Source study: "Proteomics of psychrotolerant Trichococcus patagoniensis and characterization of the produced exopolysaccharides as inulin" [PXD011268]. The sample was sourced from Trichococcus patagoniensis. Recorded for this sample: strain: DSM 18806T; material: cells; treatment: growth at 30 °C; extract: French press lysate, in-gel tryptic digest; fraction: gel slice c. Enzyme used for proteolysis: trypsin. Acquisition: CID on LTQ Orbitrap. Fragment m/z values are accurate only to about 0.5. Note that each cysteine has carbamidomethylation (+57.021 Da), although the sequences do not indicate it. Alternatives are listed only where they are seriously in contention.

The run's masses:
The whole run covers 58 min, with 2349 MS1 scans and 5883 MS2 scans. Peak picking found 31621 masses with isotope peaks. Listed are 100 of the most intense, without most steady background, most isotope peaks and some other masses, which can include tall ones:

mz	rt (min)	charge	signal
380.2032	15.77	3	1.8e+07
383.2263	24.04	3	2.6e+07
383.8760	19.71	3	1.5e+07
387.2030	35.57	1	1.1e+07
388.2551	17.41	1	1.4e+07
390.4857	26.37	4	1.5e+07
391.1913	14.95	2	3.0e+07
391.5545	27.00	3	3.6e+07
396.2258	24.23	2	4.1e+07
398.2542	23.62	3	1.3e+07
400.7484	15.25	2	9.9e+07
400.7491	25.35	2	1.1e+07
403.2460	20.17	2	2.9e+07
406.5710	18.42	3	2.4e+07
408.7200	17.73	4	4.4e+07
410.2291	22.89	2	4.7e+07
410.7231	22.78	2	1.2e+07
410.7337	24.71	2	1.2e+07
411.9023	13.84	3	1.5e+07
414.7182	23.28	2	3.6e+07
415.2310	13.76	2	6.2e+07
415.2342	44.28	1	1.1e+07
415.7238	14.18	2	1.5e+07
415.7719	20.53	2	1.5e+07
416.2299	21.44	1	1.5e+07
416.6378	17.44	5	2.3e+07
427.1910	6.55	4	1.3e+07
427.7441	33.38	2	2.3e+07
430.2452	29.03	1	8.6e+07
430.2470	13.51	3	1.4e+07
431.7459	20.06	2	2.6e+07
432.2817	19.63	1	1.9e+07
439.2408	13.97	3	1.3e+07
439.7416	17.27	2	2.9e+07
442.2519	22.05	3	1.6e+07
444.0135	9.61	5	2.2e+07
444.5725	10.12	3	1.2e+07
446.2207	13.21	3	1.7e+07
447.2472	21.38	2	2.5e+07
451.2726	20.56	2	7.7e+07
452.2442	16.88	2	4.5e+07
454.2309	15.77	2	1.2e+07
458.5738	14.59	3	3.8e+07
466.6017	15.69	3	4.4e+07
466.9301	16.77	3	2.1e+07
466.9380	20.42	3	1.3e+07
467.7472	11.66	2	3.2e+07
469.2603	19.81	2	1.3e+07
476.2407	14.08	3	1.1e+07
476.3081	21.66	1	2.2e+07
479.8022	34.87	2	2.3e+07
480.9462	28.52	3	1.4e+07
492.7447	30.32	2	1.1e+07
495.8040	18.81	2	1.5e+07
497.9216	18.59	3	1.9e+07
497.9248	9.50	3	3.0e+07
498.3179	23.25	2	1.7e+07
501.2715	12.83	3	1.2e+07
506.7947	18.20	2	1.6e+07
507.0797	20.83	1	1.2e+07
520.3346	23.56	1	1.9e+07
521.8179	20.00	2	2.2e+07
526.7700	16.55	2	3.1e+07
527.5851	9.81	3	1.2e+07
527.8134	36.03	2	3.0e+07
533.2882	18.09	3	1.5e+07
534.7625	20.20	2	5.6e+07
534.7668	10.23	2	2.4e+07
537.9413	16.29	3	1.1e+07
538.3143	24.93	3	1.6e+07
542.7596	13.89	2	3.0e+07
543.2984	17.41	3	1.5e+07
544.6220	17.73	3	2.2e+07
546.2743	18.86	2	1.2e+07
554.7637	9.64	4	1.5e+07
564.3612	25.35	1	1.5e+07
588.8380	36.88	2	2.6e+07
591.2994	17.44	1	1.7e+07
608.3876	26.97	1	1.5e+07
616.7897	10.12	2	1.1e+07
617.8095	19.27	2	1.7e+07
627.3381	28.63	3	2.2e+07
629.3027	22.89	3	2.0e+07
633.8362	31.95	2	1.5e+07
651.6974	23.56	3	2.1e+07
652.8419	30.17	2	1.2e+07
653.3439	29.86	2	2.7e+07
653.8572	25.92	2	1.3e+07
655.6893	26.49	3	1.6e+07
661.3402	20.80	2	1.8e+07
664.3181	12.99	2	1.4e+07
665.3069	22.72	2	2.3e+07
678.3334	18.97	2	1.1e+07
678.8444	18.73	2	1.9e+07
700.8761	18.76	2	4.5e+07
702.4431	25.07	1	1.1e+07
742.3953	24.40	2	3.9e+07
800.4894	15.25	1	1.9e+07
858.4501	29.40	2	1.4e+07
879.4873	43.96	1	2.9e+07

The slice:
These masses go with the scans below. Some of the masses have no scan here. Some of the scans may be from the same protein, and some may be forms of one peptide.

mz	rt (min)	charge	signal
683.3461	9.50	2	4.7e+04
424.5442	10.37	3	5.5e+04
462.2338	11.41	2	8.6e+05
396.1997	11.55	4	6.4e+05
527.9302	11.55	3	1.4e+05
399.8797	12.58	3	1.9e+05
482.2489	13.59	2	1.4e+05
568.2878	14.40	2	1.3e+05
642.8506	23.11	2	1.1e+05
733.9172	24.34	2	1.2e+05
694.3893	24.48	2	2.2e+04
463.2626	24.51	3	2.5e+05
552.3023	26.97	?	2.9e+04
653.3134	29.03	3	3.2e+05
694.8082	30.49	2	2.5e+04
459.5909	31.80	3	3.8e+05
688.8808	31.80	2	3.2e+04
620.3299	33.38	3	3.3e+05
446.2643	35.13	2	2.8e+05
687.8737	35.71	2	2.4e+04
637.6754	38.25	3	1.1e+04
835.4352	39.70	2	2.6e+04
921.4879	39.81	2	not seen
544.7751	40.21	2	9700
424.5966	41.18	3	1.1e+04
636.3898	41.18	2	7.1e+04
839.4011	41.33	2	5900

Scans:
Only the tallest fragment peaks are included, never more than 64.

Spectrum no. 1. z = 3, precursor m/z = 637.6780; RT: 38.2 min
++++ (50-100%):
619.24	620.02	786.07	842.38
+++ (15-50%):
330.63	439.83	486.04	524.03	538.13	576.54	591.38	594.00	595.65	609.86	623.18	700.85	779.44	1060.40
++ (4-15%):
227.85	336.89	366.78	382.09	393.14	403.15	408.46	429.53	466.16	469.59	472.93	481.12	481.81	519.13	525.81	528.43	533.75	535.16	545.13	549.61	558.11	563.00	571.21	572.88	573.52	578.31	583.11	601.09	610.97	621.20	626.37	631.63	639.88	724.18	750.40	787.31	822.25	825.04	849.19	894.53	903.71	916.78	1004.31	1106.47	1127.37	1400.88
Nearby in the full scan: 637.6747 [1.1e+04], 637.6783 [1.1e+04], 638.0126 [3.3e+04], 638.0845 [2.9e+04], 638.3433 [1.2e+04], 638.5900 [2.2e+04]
Ions assigned:
  842.38 y18 2+
  786.07 y17 2+
  538.13 b12 2+
  700.85 y15 2+
  623.18 b14 2+
  724.18 y7 or b16-H2O 2+
  1400.88 y15
  750.40 y16 2+ or b9-NH3
  572.88 y11 2+
  631.63 prec-H2O 3+
  894.53 y9
Matches: {"NIIAVGAGALHGLGYGDNAK": 0.90}

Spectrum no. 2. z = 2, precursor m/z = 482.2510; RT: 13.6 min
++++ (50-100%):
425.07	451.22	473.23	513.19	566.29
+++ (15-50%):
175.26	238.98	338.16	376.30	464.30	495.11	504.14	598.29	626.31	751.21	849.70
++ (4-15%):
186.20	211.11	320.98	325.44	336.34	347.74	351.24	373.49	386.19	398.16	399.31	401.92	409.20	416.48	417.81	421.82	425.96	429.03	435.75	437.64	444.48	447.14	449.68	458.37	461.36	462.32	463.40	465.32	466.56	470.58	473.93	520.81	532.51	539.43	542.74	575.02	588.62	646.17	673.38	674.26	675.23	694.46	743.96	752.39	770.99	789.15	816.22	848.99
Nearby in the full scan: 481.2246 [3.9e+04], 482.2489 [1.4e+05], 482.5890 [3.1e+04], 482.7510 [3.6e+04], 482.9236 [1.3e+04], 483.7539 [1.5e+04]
Ions assigned:
  566.29 y4
  473.23 prec-H2O 2+
  451.22 y3
  513.19 b5
  338.16 y2
  626.31 b6
  495.11 b5-H2O
  598.29 a6
  376.30 y6 2+
  398.16 b4
  694.46 y5
  347.74 y5 2+
Matches: {"(pyro)-QTGKDIYR": 0.99}

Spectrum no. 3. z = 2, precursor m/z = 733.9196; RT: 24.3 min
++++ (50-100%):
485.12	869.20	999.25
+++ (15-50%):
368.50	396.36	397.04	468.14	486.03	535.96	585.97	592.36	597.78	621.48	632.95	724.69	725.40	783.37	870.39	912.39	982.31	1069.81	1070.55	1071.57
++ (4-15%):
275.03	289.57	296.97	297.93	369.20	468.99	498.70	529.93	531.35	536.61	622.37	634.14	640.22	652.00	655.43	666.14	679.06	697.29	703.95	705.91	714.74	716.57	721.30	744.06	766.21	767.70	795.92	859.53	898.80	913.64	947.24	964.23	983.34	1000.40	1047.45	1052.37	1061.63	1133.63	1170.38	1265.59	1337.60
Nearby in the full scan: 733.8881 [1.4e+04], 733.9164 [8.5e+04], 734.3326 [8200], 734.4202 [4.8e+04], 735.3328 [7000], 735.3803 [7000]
Ions assigned:
  869.20 b9
  485.12 y4
  999.25 y9
  1070.55 y10
  724.69 prec-H2O 2+
  870.39 b9 iso1
  783.37 y7
  1071.57 y10 iso1
  486.03 y4 iso1
  468.14 b5
  535.96 y10 2+
  397.04 b4
  592.36 y11 2+
  982.31 b10
  912.39 y8
  666.14 b7-H2O
  655.43 y6
  1337.60 y13-H2O
  275.03 y2
  983.34 b10 iso1
  468.99 b5 iso1
  1000.40 y9 iso1
  369.20 a4
Matches: {"(pyro)-QTAIASEQGLPIKK": 0.99}

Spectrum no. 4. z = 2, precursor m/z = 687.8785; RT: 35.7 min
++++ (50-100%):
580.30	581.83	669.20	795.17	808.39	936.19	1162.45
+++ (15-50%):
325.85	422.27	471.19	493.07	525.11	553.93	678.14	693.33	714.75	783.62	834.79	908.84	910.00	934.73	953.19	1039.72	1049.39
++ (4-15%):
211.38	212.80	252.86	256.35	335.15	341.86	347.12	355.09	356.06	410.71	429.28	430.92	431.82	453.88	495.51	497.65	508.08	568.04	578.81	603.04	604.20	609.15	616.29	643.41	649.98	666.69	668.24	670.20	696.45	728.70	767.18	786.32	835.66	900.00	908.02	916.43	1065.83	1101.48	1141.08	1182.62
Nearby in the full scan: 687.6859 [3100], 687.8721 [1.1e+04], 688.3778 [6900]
Ions assigned:
  936.19 y8
  795.17 b7
  580.30 y5
  581.83 y10 2+
  808.39 y7
  1162.45 y10
  1049.39 y9
  422.27 y3
  953.19 b9
  325.85 b3
  693.33 y6
  493.07 y4
  525.11 y9 2+
  335.15 y2
  1182.62 b11-H2O
  347.12 y6 2+
Matches: {"VLLIQDISASCR": 0.99}

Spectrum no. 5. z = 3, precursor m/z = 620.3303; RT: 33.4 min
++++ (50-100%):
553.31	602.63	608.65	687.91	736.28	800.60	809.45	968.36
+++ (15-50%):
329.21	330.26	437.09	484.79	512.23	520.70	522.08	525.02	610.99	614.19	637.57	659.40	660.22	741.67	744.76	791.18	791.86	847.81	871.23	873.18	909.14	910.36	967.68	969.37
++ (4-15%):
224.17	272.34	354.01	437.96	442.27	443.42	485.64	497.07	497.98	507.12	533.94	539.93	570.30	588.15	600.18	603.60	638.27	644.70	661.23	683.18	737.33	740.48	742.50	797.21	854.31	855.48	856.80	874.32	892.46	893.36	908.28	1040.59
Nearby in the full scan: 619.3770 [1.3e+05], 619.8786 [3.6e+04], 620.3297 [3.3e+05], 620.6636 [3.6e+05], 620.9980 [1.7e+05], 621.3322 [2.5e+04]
Ions assigned:
  809.45 y14 2+
  968.36 y8
  800.60 b14 2+ or y6
  687.91 y12 2+
  553.31 y9 2+
  744.76 y13 2+
  484.79 y8 2+
  659.40 y11 2+
  969.37 y8 iso1
  497.07 y13 3+
  638.27 b6-NH3
  224.17 b2-H2O
Matches: {"QIENGLVHPAYDYVLK": 0.99}

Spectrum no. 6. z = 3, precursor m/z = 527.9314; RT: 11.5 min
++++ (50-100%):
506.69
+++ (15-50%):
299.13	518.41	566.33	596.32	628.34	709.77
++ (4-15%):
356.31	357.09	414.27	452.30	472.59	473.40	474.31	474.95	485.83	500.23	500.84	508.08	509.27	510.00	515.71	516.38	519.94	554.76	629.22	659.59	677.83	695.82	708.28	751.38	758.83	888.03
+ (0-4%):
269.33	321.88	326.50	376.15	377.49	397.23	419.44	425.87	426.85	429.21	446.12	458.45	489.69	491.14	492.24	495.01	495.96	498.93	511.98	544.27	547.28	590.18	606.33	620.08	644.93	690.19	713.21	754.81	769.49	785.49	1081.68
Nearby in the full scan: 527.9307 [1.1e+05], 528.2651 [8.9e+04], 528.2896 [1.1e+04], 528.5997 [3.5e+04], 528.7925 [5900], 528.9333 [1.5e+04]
Ions assigned:
  628.34 y10 2+
  299.13 a2
  709.77 y11 2+
  566.33 y4
  500.23 b8-NH3 2+ or b8-H2O 2+
  554.76 y9 2+
  751.38 y6
Matches: {"YYM(ox)KQTGKDIYR": 0.99}

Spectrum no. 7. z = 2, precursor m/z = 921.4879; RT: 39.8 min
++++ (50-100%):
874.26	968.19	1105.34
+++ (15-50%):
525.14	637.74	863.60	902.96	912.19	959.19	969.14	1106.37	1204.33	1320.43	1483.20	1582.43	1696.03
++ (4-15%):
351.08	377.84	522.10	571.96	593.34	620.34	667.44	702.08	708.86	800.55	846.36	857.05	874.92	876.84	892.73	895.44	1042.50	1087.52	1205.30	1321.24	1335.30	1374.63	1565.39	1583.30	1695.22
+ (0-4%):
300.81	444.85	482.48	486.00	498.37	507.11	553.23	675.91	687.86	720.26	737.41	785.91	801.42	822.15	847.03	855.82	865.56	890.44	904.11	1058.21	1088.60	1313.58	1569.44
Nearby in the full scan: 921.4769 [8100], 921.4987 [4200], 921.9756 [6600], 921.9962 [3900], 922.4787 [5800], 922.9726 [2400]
Against scan 5, this peptide measures about 17.01 Da lighter. Recurring here: scan 5's y8, y9 2+ and y12 2+.
Ions assigned:
  968.19 y8
  1105.34 y9
  874.26 b8
  525.14 b5
  1320.43 b12
  1204.33 y10
  1483.20 b13
  1582.43 b14
  1106.37 y9 iso1
  912.19 prec-H2O 2+
  969.14 y8 iso1
  857.05 y15-H2O 2+ or b8-NH3
  1583.30 b14 iso1
  1374.63 y12
  1042.50 b10
  522.10 y4
  1321.24 b12 iso1
  1565.39 b14-NH3
  720.26 b7-NH3
  687.86 y12 2+
  553.23 y9 2+
  507.11 b5-H2O
Matches: {"(pyro)-QIENGLVHPAYDYVLK": 0.90}

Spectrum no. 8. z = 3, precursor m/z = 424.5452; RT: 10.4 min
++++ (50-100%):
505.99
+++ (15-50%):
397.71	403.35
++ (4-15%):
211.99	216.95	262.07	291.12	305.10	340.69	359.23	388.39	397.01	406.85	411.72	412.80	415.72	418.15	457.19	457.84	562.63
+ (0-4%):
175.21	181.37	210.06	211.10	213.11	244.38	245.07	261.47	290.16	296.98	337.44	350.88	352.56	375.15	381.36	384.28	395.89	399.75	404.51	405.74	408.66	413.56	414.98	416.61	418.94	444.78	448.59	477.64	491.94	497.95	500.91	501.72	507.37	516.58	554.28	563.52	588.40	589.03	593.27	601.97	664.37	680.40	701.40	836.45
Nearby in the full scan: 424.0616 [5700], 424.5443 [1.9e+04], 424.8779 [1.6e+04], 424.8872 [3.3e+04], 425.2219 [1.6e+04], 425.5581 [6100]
Ions assigned:
  505.99 y9 2+
  305.10 y8 3+
  262.07 b2
  457.19 y8 2+
  359.23 b3
  408.66 y7 2+
  175.21 y1
  245.07 b2-NH3
  290.16 y2
Matches: {"M(ox)NPPLRGAEDR": 0.99}

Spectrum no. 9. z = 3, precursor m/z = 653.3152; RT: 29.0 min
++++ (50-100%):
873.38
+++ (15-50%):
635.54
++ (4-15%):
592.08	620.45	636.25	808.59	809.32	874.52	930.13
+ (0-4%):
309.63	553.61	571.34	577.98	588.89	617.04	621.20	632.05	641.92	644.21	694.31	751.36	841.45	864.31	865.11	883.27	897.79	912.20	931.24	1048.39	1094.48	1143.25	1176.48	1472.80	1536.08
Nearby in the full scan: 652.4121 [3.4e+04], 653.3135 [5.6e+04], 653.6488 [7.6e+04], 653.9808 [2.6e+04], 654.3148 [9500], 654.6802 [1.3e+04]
Ions assigned:
  873.38 y15 2+
  930.13 y16 2+
  620.45 y16 3+
  809.32 y14 2+
  864.31 y15-H2O 2+
  751.36 y13 2+
Matches: {"VLEDNFGEDEM(ox)AVAFKK": 0.90}

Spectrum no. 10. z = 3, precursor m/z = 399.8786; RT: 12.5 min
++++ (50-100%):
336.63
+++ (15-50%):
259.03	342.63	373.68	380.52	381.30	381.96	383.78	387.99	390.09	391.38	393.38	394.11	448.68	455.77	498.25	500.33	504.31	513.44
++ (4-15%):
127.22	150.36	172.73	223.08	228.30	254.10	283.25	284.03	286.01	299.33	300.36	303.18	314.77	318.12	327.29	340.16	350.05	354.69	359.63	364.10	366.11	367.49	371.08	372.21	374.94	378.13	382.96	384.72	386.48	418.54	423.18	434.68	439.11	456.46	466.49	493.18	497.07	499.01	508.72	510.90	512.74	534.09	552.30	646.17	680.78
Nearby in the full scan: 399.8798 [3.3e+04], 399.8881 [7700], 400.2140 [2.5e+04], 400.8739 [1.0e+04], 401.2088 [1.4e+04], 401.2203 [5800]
Ions assigned:
  342.63 y8 3+
  380.52 y6 2+
  513.44 y8 2+
  448.68 y7 2+ or b8 2+
  394.11 prec-H2O 3+
  500.33 y4-NH3
  254.10 y6 3+
  552.30 b5
  284.03 b3-H2O
  303.18 y2
  439.11 b4
Matches: {"GDEHIELTKR": 0.90}

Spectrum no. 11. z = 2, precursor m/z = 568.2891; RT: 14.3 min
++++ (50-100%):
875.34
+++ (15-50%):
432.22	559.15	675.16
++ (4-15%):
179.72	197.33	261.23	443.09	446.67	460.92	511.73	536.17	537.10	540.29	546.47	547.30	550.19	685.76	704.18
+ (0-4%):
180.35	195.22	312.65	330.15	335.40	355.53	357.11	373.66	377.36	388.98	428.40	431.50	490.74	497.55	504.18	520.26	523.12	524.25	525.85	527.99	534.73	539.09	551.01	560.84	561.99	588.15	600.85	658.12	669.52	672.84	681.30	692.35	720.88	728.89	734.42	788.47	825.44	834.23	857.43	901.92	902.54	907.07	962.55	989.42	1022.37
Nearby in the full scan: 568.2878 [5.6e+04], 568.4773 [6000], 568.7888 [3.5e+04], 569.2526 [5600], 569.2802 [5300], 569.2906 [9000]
Ions assigned:
  875.34 y8
  559.15 prec-H2O 2+
  432.22 y4
  675.16 y6
  704.18 b6
  511.73 y9 2+
  443.09 b4-H2O
  261.23 b2
  788.47 y7
  989.42 b9
  1022.37 y9
  857.43 y8-H2O
  330.15 b3-H2O
Matches: {"IM(ox)SIQDPTSK": 0.99}

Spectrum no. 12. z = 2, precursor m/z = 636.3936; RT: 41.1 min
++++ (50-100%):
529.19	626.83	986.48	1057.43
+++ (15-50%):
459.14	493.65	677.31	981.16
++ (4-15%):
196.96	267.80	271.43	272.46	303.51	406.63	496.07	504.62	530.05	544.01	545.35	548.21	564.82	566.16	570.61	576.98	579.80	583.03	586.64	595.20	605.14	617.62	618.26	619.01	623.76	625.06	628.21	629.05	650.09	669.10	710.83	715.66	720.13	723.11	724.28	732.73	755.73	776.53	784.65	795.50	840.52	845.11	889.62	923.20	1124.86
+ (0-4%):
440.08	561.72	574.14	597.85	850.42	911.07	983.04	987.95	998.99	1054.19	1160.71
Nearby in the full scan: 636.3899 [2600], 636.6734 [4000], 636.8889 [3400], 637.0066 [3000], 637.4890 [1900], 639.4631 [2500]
Ions assigned:
  986.48 y10
  1057.43 y11
  529.19 y11 2+
  493.65 y10 2+
  677.31 y7
  459.14 y5
  776.53 y8
  628.21 prec-NH3 2+
  795.50 b8-H2O
  595.20 b6
  196.96 b2-H2O
  579.80 y12 2+
  496.07 b5
Matches: {"ITAPLVFAGAIAK": 0.99}

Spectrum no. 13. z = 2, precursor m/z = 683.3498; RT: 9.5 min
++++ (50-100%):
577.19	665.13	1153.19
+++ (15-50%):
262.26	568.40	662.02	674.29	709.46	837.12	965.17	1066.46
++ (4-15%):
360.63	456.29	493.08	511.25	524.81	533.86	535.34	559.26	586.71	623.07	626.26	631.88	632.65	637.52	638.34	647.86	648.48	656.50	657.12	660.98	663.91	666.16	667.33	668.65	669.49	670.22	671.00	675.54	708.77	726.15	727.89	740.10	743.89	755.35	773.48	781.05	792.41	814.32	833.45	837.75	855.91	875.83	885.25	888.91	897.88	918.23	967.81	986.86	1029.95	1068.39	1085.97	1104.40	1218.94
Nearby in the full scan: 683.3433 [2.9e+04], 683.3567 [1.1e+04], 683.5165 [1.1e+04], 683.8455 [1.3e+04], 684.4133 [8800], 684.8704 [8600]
Ions assigned:
  1153.19 y11
  577.19 y11 2+
  674.29 prec-H2O 2+
  837.12 y8
  965.17 y9
  1066.46 y10
  709.46 y7
  262.26 y2
  657.12 b6
  535.34 y5
  511.25 b5-H2O
  1104.40 b11
  533.86 y10 2+
  814.32 b8-NH3
  726.15 b7-H2O
  918.23 b9
Matches: {"LVSTQQSSSSVDK": 0.99}

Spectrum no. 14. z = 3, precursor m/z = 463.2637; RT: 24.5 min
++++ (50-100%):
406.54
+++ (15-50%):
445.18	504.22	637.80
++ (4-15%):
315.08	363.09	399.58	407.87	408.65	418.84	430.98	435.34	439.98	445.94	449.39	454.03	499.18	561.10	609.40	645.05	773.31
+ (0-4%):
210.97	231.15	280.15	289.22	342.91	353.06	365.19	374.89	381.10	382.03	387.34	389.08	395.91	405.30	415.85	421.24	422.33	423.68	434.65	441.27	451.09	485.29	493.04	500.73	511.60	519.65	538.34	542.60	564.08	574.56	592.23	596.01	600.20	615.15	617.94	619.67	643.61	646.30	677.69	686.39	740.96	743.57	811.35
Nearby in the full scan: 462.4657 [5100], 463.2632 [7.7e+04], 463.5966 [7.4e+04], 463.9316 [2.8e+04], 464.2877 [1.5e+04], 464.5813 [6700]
Ions assigned:
  406.54 y10 3+
  504.22 y8 2+
  637.80 y11 2+
  609.40 y10 2+
  289.22 y2
  743.57 b7
Matches: {"LGPIAYKLNENR": 0.99}

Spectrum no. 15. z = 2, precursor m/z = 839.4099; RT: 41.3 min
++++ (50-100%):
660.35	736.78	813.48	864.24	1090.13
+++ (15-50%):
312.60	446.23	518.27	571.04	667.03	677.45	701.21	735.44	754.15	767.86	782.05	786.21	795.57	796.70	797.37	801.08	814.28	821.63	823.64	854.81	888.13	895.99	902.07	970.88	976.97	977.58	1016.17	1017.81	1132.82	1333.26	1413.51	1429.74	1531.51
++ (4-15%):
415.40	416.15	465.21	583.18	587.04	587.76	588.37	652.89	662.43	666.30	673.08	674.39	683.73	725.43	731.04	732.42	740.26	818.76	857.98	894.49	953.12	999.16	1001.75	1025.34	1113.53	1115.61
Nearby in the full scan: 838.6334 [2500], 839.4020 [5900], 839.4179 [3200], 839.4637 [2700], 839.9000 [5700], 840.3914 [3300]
Ions assigned:
  660.35 y6
  864.24 y8
  446.23 y4
  782.05 y14 2+
  667.03 y12 2+
  701.21 b6
  977.58 y9
  1531.51 b14
  797.37 b7-NH3
  571.04 b5-NH3
  1429.74 y13-H2O
  673.08 a6
  1115.61 b10-H2O
Matches: {"DDNNEIIGFDVDLAK": 0.99}

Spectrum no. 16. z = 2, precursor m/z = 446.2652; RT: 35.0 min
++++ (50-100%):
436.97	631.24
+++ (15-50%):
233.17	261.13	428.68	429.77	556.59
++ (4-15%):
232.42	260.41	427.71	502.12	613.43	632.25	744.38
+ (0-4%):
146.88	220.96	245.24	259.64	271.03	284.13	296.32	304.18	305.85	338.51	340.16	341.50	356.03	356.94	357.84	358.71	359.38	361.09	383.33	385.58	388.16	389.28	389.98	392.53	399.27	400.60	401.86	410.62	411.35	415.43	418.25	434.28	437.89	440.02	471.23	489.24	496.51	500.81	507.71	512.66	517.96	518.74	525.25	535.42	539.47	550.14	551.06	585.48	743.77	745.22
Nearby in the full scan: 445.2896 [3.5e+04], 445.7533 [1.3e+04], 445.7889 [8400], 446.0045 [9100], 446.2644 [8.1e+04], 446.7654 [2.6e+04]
Ions assigned:
  631.24 y5
  436.97 prec-H2O 2+
  233.17 a2
  261.13 b2
  260.41 y2
  502.12 y4
  613.43 y5-H2O
  744.38 y6
  389.98 b3
  389.28 y3
  745.22 y6 iso1
Matches: {"FIELELK": 0.99}

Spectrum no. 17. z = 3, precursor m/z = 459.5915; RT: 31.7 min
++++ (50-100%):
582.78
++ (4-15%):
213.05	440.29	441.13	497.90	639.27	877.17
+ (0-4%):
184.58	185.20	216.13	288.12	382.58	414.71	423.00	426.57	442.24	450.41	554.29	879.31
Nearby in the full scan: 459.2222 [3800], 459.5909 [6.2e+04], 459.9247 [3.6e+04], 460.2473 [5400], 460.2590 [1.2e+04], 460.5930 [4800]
Ions assigned:
  582.78 y10 2+
  639.27 y11 2+
  440.29 y7 2+
  497.90 y8 2+
  213.05 b2
  288.12 y2
  554.29 y9 2+
  879.31 y7
Matches: {"VLGIDPIEHDIR": 0.90}

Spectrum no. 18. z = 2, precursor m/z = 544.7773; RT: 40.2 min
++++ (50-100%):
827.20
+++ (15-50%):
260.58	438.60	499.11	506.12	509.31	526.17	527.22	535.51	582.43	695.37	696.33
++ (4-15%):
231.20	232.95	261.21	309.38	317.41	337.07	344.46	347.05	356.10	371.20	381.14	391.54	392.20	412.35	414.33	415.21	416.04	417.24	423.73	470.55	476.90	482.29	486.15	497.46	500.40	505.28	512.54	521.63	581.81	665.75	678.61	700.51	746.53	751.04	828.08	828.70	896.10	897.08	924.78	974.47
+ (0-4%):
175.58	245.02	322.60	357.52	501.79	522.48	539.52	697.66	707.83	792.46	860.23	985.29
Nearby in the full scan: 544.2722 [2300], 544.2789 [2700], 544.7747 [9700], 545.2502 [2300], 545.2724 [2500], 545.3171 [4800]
Ions assigned:
  827.20 y6
  582.43 y4
  696.33 y5
  535.51 prec-H2O 2+
  506.12 b4
  974.47 y7
  261.21 b2
  828.08 y6 iso1
  392.20 b3
Matches: {"LFMNPYFR as its M+1 isotope": 0.99}

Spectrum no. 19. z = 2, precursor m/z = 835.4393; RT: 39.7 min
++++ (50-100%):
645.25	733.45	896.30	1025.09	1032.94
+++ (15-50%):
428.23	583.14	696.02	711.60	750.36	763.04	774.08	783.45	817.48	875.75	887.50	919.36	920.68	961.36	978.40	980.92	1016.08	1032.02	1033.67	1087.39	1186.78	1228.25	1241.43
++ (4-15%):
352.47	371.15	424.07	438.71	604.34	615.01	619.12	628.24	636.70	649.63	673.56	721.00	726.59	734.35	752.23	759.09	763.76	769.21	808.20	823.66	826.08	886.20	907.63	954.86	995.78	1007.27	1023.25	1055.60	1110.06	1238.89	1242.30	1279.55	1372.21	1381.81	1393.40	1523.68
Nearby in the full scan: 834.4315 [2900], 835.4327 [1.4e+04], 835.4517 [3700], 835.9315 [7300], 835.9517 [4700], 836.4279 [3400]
Ions assigned:
  896.30 b9
  645.25 y5
  774.08 y6
  1087.39 y9
  887.50 y7
  783.45 b8
  583.14 b6
  826.08 prec-H2O 2+
  1007.27 b10-H2O
  371.15 b4
  628.24 y5-NH3
Matches: {"LADAIVAELEPMQNR": 0.99}

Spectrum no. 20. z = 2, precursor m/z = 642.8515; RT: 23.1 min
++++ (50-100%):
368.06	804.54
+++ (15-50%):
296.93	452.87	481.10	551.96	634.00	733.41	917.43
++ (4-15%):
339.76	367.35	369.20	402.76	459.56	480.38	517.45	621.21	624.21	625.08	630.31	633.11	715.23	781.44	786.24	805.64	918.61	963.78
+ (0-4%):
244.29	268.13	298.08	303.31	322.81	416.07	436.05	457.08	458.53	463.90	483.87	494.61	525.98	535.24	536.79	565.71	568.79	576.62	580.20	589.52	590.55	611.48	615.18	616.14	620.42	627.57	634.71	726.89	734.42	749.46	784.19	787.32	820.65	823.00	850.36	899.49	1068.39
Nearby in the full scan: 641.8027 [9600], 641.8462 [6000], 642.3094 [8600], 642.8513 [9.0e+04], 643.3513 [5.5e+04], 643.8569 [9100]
Ions assigned:
  804.54 y7
  368.06 b4
  733.41 y6
  296.93 b3
  634.00 prec-H2O 2+
  481.10 b5
  917.43 y8
  551.96 y10 2+ or b6
  621.21 b7-H2O
  367.35 y6 2+
  517.45 y4
  459.56 y8 2+
  805.64 y7 iso1
  715.23 y6-H2O
  402.76 y7 2+
  369.20 b4 iso1
  918.61 y8 iso1
  535.24 b6-NH3
  303.31 y2
  416.07 y3
  899.49 y8-H2O
  734.42 y6 iso1
Matches: {"(pyro)-QANAIASETLKR": 0.99}

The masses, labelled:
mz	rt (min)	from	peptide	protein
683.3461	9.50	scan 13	LVSTQQSSSSVDK	Amino acid ABC transporter substrate-binding protein (PAAT family) (A0A2T5IR90)
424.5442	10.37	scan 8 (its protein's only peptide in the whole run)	M(ox)NPPLRGAEDR	pyrC (rests on one peptide)
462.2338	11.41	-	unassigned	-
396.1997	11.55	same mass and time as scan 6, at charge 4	YYM(ox)KQTGKDIYR	Amino acid ABC transporter substrate-binding protein (PAAT family) (A0A2T5IR90)
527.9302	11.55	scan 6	YYM(ox)KQTGKDIYR	Amino acid ABC transporter substrate-binding protein (PAAT family) (A0A2T5IR90)
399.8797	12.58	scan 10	GDEHIELTKR	DNA-binding response OmpR family regulator (A0A2T5ILF3)
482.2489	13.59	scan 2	(pyro)-QTGKDIYR	Amino acid ABC transporter substrate-binding protein (PAAT family) (A0A2T5IR90)
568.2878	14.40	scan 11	IM(ox)SIQDPTSK	trpS
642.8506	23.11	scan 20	(pyro)-QANAIASETLKR	trpS
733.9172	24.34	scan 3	(pyro)-QTAIASEQGLPIKK	HAD superfamily hydrolase (TIGR01509 family)/HAD superfamily hydrolase (TIGR01549 family) (A0A2T5IR54)
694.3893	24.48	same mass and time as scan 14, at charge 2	LGPIAYKLNENR	Permease IIC component (A0A2T5IDA7)
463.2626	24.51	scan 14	LGPIAYKLNENR	Permease IIC component (A0A2T5IDA7)
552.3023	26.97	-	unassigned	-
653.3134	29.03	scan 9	VLEDNFGEDEM(ox)AVAFKK	Amino acid ABC transporter substrate-binding protein (PAAT family) (A0A2T5IR90)
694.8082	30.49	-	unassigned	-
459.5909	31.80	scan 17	VLGIDPIEHDIR	glyQ
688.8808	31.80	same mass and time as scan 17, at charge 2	VLGIDPIEHDIR	glyQ
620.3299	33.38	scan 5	QIENGLVHPAYDYVLK	glyQ
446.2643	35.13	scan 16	FIELELK	DNA-binding response OmpR family regulator (A0A2T5ILF3)
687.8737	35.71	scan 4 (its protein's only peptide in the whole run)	VLLIQDISASCR	pyridoxal kinase (A0A2T5IHK4) (rests on one peptide)
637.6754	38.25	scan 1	NIIAVGAGALHGLGYGDNAK	gpsA
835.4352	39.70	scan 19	LADAIVAELEPMQNR	trpS
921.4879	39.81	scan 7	(pyro)-QIENGLVHPAYDYVLK	glyQ
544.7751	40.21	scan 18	LFMNPYFR as its M+1 isotope	gpsA
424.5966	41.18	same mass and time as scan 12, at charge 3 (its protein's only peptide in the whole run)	ITAPLVFAGAIAK	aroC (rests on one peptide)
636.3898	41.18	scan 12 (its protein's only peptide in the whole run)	ITAPLVFAGAIAK	aroC (rests on one peptide)
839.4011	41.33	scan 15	DDNNEIIGFDVDLAK	Amino acid ABC transporter substrate-binding protein (PAAT family) (A0A2T5IR90)

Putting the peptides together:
- Scans 1 and 18: 2 peptides of Glycerol-3-phosphate dehydrogenase [NAD(P)+] (gpsA, A0A2T5IME9). These scans cover residues 171-178 and 196-215 of its 348 residues.
- Scans 2, 6, 9, 13 and 15: 5 peptides of Amino acid ABC transporter substrate-binding protein (PAAT family) (C8U37_101158, A0A2T5IR90). These scans cover residues 55-69, 146-158 and 204-232 of its 265 residues.
- Scans 5, 7 and 17: 2 peptides of Glycine--tRNA ligase alpha subunit (glyQ, A0A2T5IKB3). These scans cover residues 102-113 and 227-242 of its 303 residues.
- Scans 10 and 16: 2 peptides of DNA-binding response OmpR family regulator (C8U37_10722, A0A2T5ILF3). These scans cover residues 21-27 and 155-164 of its 233 residues.
- Scans 11, 19 and 20: 3 peptides of Tryptophan--tRNA ligase (trpS, A0A2T5IQZ5). These scans cover residues 187-196, 276-290 and 310-321 of its 330 residues.